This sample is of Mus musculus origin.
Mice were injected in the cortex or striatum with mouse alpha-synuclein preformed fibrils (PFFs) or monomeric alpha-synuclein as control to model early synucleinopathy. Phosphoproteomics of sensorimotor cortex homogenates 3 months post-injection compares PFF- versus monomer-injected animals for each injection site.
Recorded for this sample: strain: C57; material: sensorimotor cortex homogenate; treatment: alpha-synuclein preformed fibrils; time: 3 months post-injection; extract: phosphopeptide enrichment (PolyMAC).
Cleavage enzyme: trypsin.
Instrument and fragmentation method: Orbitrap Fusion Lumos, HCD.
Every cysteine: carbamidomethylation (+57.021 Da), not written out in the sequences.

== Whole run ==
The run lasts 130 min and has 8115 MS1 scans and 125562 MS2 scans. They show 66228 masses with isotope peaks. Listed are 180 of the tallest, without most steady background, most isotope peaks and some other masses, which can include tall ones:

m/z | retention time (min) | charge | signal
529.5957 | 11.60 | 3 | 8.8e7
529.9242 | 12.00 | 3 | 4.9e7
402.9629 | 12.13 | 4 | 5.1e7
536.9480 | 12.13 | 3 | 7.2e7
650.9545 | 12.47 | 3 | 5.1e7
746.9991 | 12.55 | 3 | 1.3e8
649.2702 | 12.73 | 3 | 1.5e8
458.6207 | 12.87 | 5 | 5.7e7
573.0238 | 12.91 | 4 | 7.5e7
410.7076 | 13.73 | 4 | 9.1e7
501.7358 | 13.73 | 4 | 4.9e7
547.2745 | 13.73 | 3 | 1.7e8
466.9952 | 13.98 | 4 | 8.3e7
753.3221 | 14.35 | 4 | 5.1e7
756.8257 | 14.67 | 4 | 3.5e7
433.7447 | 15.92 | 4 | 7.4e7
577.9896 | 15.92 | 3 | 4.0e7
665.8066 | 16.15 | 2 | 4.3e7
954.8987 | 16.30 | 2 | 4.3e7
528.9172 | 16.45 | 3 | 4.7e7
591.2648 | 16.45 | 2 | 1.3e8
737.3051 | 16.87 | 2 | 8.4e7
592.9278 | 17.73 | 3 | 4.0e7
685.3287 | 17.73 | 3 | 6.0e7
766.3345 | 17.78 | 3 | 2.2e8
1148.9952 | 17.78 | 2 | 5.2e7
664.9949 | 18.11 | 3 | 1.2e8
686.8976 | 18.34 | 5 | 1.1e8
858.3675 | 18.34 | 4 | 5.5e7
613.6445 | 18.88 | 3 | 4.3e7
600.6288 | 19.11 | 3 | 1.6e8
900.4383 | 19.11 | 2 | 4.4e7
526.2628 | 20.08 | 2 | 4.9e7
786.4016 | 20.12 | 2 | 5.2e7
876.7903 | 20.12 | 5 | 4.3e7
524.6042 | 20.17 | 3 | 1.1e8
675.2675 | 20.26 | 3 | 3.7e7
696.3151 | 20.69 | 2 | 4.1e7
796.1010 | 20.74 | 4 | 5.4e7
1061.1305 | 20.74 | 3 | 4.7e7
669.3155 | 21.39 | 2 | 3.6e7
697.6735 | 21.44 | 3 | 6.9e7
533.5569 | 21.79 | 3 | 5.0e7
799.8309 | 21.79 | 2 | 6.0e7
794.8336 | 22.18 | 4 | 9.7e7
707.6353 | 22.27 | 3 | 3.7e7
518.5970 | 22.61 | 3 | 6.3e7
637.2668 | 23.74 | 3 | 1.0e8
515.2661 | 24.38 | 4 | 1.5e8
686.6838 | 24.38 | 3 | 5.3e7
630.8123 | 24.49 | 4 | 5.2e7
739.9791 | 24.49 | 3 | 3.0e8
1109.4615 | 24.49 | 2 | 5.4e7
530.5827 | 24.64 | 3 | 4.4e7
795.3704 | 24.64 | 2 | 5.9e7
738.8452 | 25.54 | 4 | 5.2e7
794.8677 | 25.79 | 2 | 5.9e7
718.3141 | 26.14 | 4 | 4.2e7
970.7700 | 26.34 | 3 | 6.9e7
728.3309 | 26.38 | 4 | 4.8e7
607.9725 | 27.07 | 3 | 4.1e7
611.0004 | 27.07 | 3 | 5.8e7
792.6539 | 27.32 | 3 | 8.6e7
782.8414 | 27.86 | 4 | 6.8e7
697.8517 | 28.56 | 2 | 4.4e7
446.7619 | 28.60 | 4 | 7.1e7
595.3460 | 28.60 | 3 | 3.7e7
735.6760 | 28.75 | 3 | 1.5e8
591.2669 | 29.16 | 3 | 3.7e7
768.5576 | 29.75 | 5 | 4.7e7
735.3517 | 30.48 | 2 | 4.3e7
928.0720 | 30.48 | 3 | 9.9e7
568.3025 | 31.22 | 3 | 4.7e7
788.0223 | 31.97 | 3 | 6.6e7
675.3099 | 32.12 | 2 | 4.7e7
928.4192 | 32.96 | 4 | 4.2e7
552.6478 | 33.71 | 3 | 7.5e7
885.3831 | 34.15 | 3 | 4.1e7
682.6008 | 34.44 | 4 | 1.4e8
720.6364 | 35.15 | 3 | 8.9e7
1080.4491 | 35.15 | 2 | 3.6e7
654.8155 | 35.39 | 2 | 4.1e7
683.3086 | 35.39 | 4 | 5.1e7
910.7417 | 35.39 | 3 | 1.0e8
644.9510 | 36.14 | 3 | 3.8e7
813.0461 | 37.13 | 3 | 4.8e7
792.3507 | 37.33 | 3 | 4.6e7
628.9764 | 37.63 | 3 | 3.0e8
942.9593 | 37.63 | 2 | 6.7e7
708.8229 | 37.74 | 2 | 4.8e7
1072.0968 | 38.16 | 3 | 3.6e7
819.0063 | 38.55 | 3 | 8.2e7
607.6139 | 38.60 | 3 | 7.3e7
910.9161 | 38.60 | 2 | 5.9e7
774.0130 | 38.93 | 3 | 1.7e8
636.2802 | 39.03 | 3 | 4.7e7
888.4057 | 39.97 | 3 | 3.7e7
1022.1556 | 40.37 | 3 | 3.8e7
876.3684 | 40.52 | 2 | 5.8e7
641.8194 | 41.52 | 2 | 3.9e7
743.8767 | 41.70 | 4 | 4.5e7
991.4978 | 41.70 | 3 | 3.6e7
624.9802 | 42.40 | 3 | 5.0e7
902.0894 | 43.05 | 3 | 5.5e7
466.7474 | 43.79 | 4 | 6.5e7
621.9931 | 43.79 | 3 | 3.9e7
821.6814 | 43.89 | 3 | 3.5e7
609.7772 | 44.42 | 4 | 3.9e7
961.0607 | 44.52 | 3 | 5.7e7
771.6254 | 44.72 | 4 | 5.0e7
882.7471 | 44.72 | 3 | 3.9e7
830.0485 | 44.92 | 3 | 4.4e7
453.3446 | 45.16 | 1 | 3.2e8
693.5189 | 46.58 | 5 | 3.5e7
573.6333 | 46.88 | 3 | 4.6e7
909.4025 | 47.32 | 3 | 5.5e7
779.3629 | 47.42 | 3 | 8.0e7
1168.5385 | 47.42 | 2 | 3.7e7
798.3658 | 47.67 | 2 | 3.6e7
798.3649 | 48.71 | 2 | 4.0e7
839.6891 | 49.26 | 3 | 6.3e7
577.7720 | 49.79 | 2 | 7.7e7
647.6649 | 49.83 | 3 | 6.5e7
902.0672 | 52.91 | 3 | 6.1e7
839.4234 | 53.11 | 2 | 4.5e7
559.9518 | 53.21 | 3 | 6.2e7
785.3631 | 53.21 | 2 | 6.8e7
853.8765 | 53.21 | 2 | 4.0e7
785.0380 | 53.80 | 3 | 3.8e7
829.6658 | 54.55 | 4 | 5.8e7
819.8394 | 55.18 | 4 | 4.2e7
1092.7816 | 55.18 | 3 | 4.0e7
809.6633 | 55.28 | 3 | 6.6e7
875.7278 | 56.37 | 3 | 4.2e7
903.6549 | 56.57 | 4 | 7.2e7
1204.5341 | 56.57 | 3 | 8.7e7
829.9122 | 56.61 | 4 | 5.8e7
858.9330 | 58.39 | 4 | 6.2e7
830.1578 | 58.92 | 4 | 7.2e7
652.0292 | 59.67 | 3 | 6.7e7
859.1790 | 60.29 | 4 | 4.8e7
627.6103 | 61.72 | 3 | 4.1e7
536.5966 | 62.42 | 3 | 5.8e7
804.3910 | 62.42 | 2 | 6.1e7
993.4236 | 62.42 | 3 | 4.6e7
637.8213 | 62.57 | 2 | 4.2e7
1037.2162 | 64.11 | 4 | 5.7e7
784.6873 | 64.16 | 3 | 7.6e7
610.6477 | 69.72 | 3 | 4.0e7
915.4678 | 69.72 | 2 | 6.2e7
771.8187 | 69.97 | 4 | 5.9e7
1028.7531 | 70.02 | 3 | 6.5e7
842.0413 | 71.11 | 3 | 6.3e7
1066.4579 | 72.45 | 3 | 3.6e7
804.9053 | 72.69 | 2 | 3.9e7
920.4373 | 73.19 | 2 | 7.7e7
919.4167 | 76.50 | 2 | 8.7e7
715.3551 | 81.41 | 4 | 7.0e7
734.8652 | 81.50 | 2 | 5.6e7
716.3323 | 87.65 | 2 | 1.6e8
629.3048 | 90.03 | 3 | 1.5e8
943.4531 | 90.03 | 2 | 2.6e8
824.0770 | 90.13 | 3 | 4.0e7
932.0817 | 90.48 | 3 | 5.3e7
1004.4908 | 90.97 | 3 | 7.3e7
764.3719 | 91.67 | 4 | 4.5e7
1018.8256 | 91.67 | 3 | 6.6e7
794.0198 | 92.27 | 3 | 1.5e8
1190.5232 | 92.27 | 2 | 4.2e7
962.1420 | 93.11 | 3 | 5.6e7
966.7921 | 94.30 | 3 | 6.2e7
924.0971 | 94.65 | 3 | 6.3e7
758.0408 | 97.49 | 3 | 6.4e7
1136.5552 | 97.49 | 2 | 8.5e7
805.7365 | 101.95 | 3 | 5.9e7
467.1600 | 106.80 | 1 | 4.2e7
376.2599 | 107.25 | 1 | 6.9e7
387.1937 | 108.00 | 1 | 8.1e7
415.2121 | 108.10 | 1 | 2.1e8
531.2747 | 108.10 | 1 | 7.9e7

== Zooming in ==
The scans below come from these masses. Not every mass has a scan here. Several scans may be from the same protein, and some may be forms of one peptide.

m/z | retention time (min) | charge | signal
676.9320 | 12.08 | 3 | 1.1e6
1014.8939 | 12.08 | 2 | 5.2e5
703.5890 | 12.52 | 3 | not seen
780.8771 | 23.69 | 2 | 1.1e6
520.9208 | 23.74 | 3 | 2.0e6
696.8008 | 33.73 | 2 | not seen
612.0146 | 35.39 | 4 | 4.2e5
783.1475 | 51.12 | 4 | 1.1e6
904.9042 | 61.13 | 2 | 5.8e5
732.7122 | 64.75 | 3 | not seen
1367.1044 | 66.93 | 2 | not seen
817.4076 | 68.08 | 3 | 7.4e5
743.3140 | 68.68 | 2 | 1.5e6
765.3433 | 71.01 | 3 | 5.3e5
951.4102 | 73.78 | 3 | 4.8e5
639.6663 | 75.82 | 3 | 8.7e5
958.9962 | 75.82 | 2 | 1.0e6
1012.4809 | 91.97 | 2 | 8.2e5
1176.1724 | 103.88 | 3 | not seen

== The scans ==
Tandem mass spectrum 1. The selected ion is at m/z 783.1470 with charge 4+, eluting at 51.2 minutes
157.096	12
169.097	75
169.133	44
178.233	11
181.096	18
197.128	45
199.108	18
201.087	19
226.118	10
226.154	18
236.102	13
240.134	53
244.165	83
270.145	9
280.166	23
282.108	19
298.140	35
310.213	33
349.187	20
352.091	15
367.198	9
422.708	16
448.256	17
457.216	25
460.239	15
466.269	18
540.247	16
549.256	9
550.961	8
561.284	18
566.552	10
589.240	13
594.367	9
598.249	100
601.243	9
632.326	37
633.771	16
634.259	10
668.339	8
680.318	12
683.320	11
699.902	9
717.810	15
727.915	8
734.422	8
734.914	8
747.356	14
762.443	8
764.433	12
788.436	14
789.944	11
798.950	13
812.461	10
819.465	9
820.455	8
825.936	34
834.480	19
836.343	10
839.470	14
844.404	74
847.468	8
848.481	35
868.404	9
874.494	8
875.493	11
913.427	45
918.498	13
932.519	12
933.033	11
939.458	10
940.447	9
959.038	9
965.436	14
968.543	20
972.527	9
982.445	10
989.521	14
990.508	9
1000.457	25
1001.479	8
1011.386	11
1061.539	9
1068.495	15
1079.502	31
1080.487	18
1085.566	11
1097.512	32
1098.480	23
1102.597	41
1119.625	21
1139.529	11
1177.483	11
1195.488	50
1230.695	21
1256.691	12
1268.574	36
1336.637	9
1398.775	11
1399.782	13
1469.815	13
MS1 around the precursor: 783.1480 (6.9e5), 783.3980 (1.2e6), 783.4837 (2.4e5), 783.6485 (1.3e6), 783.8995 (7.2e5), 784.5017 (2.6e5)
Top candidate: PVLLNNHSNLKPAPTVPAAPSS[Phospho]PDATSEPK (0.98)
Matched peaks: 244.165 (y2) | 460.239 (y4) | 561.284 (y5) | 632.326 (y6) | 747.356 (y7) | 844.404 (y8) | 422.708 (y8²⁺) | 1011.386 (y9) | 1195.488 (y11) | 598.249 (y11²⁺) | 633.771 (y12²⁺) | 717.810 (y14²⁺) | 197.128 (b2) | 310.213 (b3) | 788.436 (b7) | 989.521 (b9) | 1102.597 (b10) | 1230.695 (b11) | 1398.775 (b13) | 699.902 (b13²⁺) | 798.950 (b15²⁺) | 848.481 (b16²⁺) | 932.519 (b18²⁺) | 226.154 (y2-H2O) | 913.427 (y9-H3PO4) | 457.216 (y9-H3PO4²⁺) | 1000.457 (y10-H3PO4) | 1097.512 (y11-H3PO4) | 1177.483 (y11-H2O) | 549.256 (y11-H3PO4²⁺) | 589.240 (y11-H2O²⁺) | 1336.637 (y14-H3PO4) | 1085.566 (b10-NH3) | 789.944 (b15-H2O²⁺) | 839.470 (b16-H2O²⁺) | 959.038 (b19-H2O²⁺) | 169.133 (a2) | 169.097 (int(PA)) | 181.096 (int(PT-H2O)) | 199.108 (int(PT)) | 240.134 (int(PAA)) | 270.145 (int(APT)) | 352.091 (int(PSS[Phospho])) | 367.198 (int(PAPT)) | 466.269 (int(PAPTV)) | 601.243 (int(PDATSE)) | 1399.782 (b13 13C)

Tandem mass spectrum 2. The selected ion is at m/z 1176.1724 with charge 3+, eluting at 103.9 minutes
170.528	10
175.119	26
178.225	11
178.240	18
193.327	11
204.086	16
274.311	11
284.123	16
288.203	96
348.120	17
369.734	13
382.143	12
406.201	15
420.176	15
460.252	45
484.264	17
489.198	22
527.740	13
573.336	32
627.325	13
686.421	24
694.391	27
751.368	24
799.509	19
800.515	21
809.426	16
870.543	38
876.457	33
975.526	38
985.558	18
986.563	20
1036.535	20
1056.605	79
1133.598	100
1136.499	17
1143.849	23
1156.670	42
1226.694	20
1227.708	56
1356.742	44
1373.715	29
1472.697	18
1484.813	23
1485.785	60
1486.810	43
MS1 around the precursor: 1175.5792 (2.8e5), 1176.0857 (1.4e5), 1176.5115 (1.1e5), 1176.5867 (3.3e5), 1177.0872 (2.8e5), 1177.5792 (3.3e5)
Top candidate: [Acetyl]-VDYS[Phospho]VWDHIEVSDDEDETHPNIDTASLFR (0.40); else [Acetyl]-VDYSVWDHIEVSDDEDET[Phospho]HPNIDTASLFR (0.25); else [Acetyl]-VDYSVWDHIEVS[Phospho]DDEDETHPNIDTASLFR (0.25)
The fragments leave the site open.
Matched peaks under the best match: 175.119 (y1) | 694.391 (y6) | 809.426 (y7) | 1036.535 (y9) | 1133.598 (y10) | 420.176 (b3) | 627.325 (y11-NH3²⁺) | 1136.499 (y20-H2O²⁺) | 489.198 (b4-H3PO4)

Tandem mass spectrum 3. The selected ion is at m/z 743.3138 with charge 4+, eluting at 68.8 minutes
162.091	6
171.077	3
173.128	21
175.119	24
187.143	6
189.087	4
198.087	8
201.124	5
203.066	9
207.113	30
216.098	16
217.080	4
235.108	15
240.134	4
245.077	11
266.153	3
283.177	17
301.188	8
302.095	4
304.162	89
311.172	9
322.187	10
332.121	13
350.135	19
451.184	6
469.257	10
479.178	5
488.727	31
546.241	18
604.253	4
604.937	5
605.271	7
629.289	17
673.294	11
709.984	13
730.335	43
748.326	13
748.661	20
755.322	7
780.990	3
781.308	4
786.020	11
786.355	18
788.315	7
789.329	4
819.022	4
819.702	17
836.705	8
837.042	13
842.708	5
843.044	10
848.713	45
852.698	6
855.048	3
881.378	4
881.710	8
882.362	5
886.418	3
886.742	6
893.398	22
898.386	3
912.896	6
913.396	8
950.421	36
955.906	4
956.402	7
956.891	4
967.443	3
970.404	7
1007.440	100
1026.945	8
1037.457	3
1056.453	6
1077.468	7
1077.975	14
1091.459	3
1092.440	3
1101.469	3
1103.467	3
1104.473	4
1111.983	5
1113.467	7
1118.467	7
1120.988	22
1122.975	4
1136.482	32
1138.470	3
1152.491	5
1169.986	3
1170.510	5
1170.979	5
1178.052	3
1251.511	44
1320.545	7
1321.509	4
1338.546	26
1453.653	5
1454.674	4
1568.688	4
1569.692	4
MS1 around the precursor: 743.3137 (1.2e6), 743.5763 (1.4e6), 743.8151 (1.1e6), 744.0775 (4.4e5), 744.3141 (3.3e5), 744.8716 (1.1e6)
Top candidate: none found

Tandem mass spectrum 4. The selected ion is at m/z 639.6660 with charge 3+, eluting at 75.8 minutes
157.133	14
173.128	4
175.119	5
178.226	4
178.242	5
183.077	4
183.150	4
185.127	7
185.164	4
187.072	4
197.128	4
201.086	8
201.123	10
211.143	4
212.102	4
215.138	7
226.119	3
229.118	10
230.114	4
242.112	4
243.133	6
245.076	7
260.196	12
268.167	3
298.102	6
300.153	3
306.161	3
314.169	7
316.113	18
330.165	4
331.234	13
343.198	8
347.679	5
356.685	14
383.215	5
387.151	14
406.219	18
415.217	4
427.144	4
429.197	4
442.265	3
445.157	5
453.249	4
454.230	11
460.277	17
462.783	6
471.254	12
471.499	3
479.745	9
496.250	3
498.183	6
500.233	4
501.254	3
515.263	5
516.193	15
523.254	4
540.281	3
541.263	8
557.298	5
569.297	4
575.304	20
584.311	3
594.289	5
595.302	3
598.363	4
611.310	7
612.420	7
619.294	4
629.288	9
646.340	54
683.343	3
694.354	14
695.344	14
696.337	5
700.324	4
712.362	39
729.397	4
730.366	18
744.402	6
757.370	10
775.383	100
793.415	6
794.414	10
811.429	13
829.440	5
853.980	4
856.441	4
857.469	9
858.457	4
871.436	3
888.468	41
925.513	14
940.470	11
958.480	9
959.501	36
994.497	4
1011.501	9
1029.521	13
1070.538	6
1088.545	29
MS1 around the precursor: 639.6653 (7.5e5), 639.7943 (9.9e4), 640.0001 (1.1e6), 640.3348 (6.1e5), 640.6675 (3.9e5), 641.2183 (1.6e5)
Top candidate: QTLQSATVEAIEADEAIK (0.99)
Matched peaks: 260.196 (y2) | 331.234 (y3) | 460.277 (y4) | 575.304 (y5) | 646.340 (y6) | 775.383 (y7) | 888.468 (y8) | 959.501 (y9) | 1088.545 (y10) | 230.114 (b2) | 343.198 (b3) | 471.254 (b4) | 730.366 (b7) | 829.440 (b8) | 958.480 (b9) | 1029.521 (b10) | 442.265 (y4-H2O) | 757.370 (y7-H2O) | 871.436 (y8-NH3) | 1070.538 (y10-H2O) | 212.102 (b2-H2O) | 453.249 (b4-H2O) | 454.230 (b4-NH3) | 540.281 (b5-H2O) | 541.263 (b5-NH3) | 611.310 (b6-H2O) | 712.362 (b7-H2O) | 811.429 (b8-H2O) | 940.470 (b9-H2O) | 1011.501 (b10-H2O) | 157.133 (int(AI-CO)) | 173.128 (int(TV-CO)) | 183.077 (int(EA-H2O)) | 185.127 (int(AI)) | 187.072 (int(AD)) | 197.128 (int(TL-H2O)) | 201.086 (int(EA)) | 201.123 (int(TV)) | 215.138 (int(TL)) | 229.118 (int(VE)) | 243.133 (int(IE)) | 245.076 (int(DE)) | 298.102 (int(EAD-H2O)) | 300.153 (int(VEA)) | 314.169 (int(EAI)) | 316.113 (int(EAD)) | 330.165 (int(TVE)) | 387.151 (int(ADEA)) | 429.197 (int(IEAD)) | 445.157 (int(EADE))

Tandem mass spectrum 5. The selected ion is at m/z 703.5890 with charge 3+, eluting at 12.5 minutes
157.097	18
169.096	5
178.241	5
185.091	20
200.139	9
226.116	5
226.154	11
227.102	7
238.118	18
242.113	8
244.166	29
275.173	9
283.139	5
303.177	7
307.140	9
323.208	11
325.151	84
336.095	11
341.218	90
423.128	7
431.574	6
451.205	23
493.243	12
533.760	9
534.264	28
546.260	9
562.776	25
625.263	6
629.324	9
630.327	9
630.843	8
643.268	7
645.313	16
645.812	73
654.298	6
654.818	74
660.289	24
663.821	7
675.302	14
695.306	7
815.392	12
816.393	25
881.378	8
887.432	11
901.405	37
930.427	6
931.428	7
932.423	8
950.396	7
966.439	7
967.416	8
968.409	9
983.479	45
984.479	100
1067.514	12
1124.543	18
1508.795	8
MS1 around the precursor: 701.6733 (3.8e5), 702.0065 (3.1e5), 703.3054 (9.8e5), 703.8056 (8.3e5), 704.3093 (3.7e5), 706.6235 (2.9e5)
Top candidate: RESDES[Phospho]GES[Phospho]APEEGGEGAR (0.25); else RES[Phospho]DESGES[Phospho]APEEGGEGAR (0.15); else RES[Phospho]DES[Phospho]GESAPEEGGEGAR (0.15); else other (0.45)
The fragments leave the site open.
Matched peaks under the best match: 303.177 (y3) | 546.260 (y6) | 675.302 (y7) | 901.405 (y9) | 451.205 (y9²⁺)

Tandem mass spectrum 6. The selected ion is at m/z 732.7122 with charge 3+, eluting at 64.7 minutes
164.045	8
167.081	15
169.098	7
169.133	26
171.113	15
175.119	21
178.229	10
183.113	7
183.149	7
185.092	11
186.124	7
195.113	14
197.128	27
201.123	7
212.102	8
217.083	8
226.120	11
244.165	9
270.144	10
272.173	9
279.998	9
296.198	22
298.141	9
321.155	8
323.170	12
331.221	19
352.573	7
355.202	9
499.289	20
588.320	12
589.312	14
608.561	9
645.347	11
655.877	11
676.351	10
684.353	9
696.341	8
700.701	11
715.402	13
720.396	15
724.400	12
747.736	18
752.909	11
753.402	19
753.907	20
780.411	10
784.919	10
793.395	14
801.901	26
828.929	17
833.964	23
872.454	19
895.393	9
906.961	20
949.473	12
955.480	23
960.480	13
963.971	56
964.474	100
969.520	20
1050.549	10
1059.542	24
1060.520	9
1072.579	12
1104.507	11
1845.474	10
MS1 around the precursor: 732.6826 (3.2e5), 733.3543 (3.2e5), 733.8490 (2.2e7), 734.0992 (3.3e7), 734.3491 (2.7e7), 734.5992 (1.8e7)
Top candidate: unassigned

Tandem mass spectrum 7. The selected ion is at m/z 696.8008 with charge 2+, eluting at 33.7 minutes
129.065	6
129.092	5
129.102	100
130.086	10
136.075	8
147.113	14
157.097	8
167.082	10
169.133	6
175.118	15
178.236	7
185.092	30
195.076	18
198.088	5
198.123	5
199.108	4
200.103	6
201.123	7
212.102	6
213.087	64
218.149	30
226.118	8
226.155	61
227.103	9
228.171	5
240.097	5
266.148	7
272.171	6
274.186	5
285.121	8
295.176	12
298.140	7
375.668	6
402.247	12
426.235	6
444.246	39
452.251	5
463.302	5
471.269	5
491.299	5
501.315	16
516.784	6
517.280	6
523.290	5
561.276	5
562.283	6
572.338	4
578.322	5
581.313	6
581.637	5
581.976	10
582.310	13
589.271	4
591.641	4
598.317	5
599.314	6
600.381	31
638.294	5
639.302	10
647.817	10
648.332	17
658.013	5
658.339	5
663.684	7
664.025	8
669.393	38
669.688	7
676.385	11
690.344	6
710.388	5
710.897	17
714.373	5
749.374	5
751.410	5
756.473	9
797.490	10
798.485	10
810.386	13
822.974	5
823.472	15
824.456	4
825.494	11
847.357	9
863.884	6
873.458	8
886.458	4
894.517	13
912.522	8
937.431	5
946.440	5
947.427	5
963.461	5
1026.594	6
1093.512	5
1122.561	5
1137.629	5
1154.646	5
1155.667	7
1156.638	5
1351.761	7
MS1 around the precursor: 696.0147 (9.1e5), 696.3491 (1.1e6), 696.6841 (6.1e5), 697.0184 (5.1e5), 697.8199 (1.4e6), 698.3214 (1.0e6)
Top candidate: GAS[Phospho]SSS[Phospho]GVVVQVR (0.45); else GASS[Phospho]SS[Phospho]GVVVQVR (0.20); else GAS[Phospho]SS[Phospho]SGVVVQVR (0.10); else GASS[Phospho]S[Phospho]SGVVVQVR (0.05); else other (0.20)
The fragments leave the site open.
Matched peaks under the best match: 175.118 (y1) | 274.186 (y2) | 402.247 (y3) | 501.315 (y4) | 600.381 (y5) | 756.473 (y7) | 129.065 (b2) | 825.494 (y8-H3PO4) | 912.522 (y9-H3PO4) | 198.088 (b3-H3PO4) | 285.121 (b4-H3PO4) | 647.817 (parent-H3PO4²⁺)

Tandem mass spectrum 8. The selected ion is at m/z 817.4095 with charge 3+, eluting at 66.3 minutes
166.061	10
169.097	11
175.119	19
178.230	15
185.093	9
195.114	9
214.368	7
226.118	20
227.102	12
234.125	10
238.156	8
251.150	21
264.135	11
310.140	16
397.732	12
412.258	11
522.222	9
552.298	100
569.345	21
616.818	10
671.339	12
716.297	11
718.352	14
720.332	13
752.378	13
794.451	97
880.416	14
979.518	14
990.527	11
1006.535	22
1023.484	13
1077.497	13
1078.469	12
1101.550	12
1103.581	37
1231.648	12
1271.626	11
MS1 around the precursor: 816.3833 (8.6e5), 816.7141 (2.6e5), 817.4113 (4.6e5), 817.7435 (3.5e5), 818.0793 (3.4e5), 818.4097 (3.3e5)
Top candidate: GAPAPSPPTS[Phospho]PPPLPPDPQPSPLR (0.45); else GAPAPS[Phospho]PPTSPPPLPPDPQPSPLR (0.35); else GAPAPSPPT[Phospho]SPPPLPPDPQPSPLR (0.05)
The fragments leave the site open.
Matched peaks under the best match: 175.119 (y1) | 569.345 (y5) | 794.451 (y7) | 397.732 (y7²⁺) | 1006.535 (y9) | 1103.581 (y10) | 552.298 (y10²⁺) | 226.118 (b3) | 169.097 (int(AP)) | 185.093 (int(PS)) | 195.114 (int(PP)) | 310.140 (int(PPD))

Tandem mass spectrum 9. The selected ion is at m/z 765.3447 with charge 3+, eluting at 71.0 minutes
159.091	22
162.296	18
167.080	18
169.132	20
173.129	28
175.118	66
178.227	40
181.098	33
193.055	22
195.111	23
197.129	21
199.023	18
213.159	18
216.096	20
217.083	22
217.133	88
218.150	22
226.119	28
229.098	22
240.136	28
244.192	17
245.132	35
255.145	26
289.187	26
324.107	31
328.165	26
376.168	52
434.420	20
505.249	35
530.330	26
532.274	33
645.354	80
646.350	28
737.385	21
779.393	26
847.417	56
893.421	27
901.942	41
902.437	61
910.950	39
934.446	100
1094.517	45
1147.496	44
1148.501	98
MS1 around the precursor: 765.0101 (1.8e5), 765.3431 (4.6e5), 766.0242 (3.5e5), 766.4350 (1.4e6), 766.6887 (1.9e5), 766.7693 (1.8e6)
Top candidate: MPFPVNHGAS[Phospho]SEDSLLQDAAK (0.35); else MPFPVNHGASS[Phospho]EDSLLQDAAK (0.30); else MPFPVNHGASSEDS[Phospho]LLQDAAK (0.25)
The fragments leave the site open.
Matched peaks under the best match: 218.150 (y2) | 289.187 (y3) | 532.274 (y5) | 645.354 (y6) | 229.098 (b2) | 376.168 (b3) | 910.950 (y18-H3PO4²⁺)

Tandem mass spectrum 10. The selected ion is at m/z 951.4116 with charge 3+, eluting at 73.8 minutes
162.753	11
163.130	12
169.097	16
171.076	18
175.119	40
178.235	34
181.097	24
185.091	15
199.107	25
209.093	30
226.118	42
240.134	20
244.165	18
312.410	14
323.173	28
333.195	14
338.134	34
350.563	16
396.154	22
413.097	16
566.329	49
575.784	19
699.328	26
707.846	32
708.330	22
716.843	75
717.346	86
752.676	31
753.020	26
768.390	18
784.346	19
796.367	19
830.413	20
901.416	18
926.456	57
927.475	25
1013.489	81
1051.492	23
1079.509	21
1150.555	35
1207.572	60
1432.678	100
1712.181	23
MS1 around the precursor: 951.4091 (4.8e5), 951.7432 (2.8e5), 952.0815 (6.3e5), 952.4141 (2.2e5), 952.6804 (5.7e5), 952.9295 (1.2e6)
Top candidate: EPESGPGS[Phospho]GDEAGGLPQGHSGTLMMAFR (0.75); else EPES[Phospho]GPGSGDEAGGLPQGHSGTLMMAFR (0.15)
The fragments leave the site open.
Matched peaks under the best match: 175.119 (y1) | 768.390 (y6) | 926.456 (y8) | 1013.489 (y9) | 1150.555 (y10) | 575.784 (y10²⁺) | 1207.572 (y11) | 1432.678 (y13) | 716.843 (y13²⁺) | 830.413 (y16²⁺) | 707.846 (y13-H2O²⁺) | 708.330 (y13-NH3²⁺) | 1079.509 (y22-H3PO4²⁺) | 209.093 (b2-H2O) | 338.134 (b3-H2O) | 199.107 (a2) | 226.118 (int(PQ)) | 717.346 (y13²⁺ 13C)

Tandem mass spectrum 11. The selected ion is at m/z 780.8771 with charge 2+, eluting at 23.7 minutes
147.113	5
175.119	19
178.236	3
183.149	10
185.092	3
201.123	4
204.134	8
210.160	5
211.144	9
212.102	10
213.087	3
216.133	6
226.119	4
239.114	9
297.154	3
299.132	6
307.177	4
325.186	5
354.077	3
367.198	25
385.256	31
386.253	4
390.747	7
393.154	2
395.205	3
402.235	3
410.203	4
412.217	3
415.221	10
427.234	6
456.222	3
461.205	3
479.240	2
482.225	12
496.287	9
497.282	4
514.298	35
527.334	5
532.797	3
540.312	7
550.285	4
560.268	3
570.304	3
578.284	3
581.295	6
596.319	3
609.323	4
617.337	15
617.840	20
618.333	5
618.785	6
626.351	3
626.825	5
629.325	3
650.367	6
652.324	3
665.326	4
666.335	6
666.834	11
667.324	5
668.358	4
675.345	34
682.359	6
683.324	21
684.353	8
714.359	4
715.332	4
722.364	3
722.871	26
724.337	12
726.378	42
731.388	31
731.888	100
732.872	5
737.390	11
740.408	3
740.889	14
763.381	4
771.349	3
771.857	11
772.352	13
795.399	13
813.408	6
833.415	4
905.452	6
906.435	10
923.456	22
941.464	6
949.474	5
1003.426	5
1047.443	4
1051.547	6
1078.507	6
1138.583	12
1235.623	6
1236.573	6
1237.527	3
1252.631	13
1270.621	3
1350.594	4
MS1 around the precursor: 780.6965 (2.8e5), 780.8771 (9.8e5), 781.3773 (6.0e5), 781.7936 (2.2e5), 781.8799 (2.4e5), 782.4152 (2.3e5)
Top candidate: LPNSKQS[Phospho]PDEPLR (0.99)
Matched peaks: 175.119 (y1) | 385.256 (y3) | 514.298 (y4) | 629.325 (y5) | 726.378 (y6) | 1236.573 (y10) | 618.785 (y10²⁺) | 1350.594 (y11) | 724.337 (y12²⁺) | 211.144 (b2) | 325.186 (b3) | 412.217 (b4) | 540.312 (b5) | 1047.443 (b9) | 496.287 (y4-H2O) | 795.399 (y7-H3PO4) | 923.456 (y8-H3PO4) | 1003.426 (y8-H2O) | 1051.547 (y9-H3PO4) | 1138.583 (y10-H3PO4) | 1252.631 (y11-H3PO4) | 675.345 (y12-H3PO4²⁺) | 715.332 (y12-H2O²⁺) | 307.177 (b3-H2O) | 650.367 (b6-H2O) | 737.390 (b7-H3PO4) | 949.474 (b9-H3PO4) | 1078.507 (b10-H3PO4) | 183.149 (a2) | 731.888 (parent-H3PO4²⁺) | 772.352 (parent-NH3²⁺) | 185.092 (int(PD-CO)) | 212.102 (int(PN)) | 213.087 (int(PD)) | 216.133 (int(SK)) | 299.132 (int(PNS))

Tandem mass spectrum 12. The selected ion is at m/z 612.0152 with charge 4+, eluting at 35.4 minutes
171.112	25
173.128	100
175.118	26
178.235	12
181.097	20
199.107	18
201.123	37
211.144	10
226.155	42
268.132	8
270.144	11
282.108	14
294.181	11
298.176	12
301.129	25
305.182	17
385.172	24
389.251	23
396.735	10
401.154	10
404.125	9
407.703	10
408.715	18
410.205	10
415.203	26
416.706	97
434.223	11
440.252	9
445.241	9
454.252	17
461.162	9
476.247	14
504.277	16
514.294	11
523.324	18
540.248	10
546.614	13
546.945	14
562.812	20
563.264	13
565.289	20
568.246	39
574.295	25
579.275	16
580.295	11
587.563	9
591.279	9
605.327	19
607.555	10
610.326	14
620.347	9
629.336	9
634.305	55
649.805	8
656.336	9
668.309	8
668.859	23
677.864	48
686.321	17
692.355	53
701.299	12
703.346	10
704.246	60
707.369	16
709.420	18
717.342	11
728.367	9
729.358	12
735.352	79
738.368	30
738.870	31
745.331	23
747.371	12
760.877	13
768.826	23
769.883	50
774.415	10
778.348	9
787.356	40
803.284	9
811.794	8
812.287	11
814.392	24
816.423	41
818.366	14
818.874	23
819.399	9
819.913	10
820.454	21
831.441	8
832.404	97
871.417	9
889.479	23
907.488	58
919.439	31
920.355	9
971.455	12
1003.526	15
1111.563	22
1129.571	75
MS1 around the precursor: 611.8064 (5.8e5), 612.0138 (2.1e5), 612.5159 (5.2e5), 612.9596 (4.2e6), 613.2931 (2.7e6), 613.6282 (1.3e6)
Top candidate: YHCENPASCRS[Phospho]PTLSTDTLR (0.80); else YHCENPAS[Phospho]CRSPTLSTDTLR (0.15); else YHCENPASCRSPT[Phospho]LSTDTLR (0.05)
The fragments leave the site open.
Matched peaks under the best match: 175.118 (y1) | 389.251 (y3) | 504.277 (y4) | 605.327 (y5) | 692.355 (y6) | 1003.526 (y9) | 787.356 (y13²⁺) | 301.129 (b2) | 461.162 (b3) | 704.246 (b5) | 401.154 (b6²⁺) | 445.241 (y8-NH3²⁺) | 738.368 (y13-H3PO4²⁺) | 778.348 (y13-H2O²⁺) | 811.794 (b13-H2O²⁺) | 812.287 (b13-NH3²⁺) | 738.870 (y13-H3PO4²⁺ 13C)

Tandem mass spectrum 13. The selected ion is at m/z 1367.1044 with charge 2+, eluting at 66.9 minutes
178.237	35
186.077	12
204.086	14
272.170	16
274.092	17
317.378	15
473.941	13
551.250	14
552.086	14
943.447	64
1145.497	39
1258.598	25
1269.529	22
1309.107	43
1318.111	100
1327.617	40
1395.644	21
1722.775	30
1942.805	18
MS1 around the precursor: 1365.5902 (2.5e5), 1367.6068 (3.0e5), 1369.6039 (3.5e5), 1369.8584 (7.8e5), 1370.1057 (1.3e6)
Top candidate: ASSKNDLQS[Phospho]PTEHISDYGFGGVMGR (0.20); else ASS[Phospho]KNDLQSPTEHISDYGFGGVMGR (0.20); else AS[Phospho]SKNDLQSPTEHISDYGFGGVMGR (0.20); else other (0.40)
The fragments leave the site open.
Matched peaks under the best match: 943.447 (y9) | 1145.497 (y11) | 1258.598 (y12) | 1395.644 (y13) | 1722.775 (y16) | 1318.111 (parent-H3PO4²⁺)

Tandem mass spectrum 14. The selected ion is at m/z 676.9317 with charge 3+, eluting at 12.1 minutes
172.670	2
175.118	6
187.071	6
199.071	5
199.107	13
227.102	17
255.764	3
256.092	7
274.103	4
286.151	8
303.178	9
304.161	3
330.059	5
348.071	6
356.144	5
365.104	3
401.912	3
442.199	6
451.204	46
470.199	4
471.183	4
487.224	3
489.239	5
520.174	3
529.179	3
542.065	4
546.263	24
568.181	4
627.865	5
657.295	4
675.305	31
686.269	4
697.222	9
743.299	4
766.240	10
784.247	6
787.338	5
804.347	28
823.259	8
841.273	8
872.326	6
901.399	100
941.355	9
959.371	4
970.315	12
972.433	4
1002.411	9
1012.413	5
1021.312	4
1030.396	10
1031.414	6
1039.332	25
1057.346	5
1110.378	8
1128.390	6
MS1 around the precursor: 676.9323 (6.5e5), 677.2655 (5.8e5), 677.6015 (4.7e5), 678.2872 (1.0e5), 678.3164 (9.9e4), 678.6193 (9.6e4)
Top candidate: RES[Phospho]DESGESAPEEGGEGAR (0.99)
Matched peaks: 175.118 (y1) | 303.178 (y3) | 489.239 (y5) | 546.263 (y6) | 675.305 (y7) | 804.347 (y8) | 901.399 (y9) | 451.204 (y9²⁺) | 972.433 (y10) | 872.326 (y17²⁺) | 286.151 (b2) | 568.181 (b4) | 697.222 (b5) | 784.247 (b6) | 841.273 (b7) | 970.315 (b8) | 1057.346 (b9) | 529.179 (b9²⁺) | 1128.390 (b10) | 657.295 (y7-H2O) | 442.199 (y9-H2O²⁺) | 470.199 (b4-H3PO4) | 686.269 (b6-H3PO4) | 766.240 (b6-H2O) | 743.299 (b7-H3PO4) | 823.259 (b7-H2O) | 959.371 (b9-H3PO4) | 1039.332 (b9-H2O) | 520.174 (b9-H2O²⁺) | 1030.396 (b10-H3PO4) | 1110.378 (b10-H2O) | 187.071 (int(GE)) | 199.107 (int(PE-CO)) | 227.102 (int(PE)) | 256.092 (int(ESG-H2O)) | 274.103 (int(ESG)) | 356.144 (int(PEE))

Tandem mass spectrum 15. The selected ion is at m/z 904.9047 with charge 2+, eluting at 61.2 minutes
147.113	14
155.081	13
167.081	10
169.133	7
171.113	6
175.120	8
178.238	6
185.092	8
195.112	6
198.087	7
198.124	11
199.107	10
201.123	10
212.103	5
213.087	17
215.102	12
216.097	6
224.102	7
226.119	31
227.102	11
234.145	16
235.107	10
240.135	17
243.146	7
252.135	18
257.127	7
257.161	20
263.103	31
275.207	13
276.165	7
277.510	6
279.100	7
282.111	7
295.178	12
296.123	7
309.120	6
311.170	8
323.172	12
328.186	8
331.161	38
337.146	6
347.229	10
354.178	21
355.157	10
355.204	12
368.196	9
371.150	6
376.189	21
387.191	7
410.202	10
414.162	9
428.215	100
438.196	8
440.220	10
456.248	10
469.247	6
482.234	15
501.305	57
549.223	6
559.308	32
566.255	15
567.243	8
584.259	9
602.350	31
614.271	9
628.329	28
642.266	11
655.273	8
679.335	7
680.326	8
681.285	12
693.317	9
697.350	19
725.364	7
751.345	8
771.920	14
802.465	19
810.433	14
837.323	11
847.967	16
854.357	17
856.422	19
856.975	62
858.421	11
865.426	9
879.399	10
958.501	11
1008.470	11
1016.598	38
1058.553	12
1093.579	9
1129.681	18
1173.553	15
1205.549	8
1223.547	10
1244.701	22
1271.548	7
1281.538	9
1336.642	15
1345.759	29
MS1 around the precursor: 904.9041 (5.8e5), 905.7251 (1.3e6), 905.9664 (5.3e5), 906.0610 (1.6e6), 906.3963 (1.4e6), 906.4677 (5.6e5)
Top candidate: FDLYDVDSKS[Phospho]PDLSK (0.80); else FDLYDVDS[Phospho]KSPDLSK (0.05)
The fragments leave the site open.
Matched peaks under the best match: 147.113 (y1) | 234.145 (y2) | 347.229 (y3) | 559.308 (y5) | 263.103 (b2) | 376.189 (b3) | 628.329 (y6-H3PO4) | 235.107 (a2)

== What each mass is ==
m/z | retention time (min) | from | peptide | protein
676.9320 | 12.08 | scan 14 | RES[Phospho]DESGESAPEEGGEGAR | Atg9a
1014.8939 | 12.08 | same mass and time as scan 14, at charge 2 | RES[Phospho]DESGESAPEEGGEGAR | Atg9a
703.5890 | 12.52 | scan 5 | RESDES[Phospho]GES[Phospho]APEEGGEGAR (only a guess) | Atg9a, if the peptide is right
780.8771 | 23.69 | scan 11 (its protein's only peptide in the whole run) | LPNSKQS[Phospho]PDEPLR | Tardbp (rests on one peptide)
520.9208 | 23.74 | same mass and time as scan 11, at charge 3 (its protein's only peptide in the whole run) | LPNSKQS[Phospho]PDEPLR | Tardbp (rests on one peptide)
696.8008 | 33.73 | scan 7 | GAS[Phospho]SSS[Phospho]GVVVQVR (site uncertain) | Stum
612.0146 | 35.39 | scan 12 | YHCENPASCRS[Phospho]PTLSTDTLR (site uncertain) | Iqsec3
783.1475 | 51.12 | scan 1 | PVLLNNHSNLKPAPTVPAAPSS[Phospho]PDATSEPK | Cend1
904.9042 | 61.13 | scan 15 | FDLYDVDSKS[Phospho]PDLSK (site uncertain) | Cpne5
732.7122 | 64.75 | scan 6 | unknown | -
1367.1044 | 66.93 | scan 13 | ASSKNDLQS[Phospho]PTEHISDYGFGGVMGR (only a guess) | Srgap3, if the peptide is right
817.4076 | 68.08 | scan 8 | GAPAPSPPTS[Phospho]PPPLPPDPQPSPLR (site uncertain) | Iqsec3
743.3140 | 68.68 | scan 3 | unknown | -
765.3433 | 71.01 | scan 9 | MPFPVNHGAS[Phospho]SEDSLLQDAAK (site uncertain) | Uchl1
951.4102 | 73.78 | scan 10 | EPESGPGS[Phospho]GDEAGGLPQGHSGTLMMAFR (site uncertain) | Iqsec3
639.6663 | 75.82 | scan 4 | QTLQSATVEAIEADEAIK | Ppp3ca
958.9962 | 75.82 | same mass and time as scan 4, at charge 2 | QTLQSATVEAIEADEAIK | Ppp3ca
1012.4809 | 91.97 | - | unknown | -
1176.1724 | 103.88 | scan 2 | [Acetyl]-VDYS[Phospho]VWDHIEVSDDEDETHPNIDTASLFR (site uncertain) | Cdc37

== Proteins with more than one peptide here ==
- Scans 8, 10 and 12: 3 peptides of IQ motif and SEC7 domain-containing protein 3 (Iqsec3, Q3TES0). These scans cover residues 454-481, 636-655 and 1063-1086 of its 1195 residues.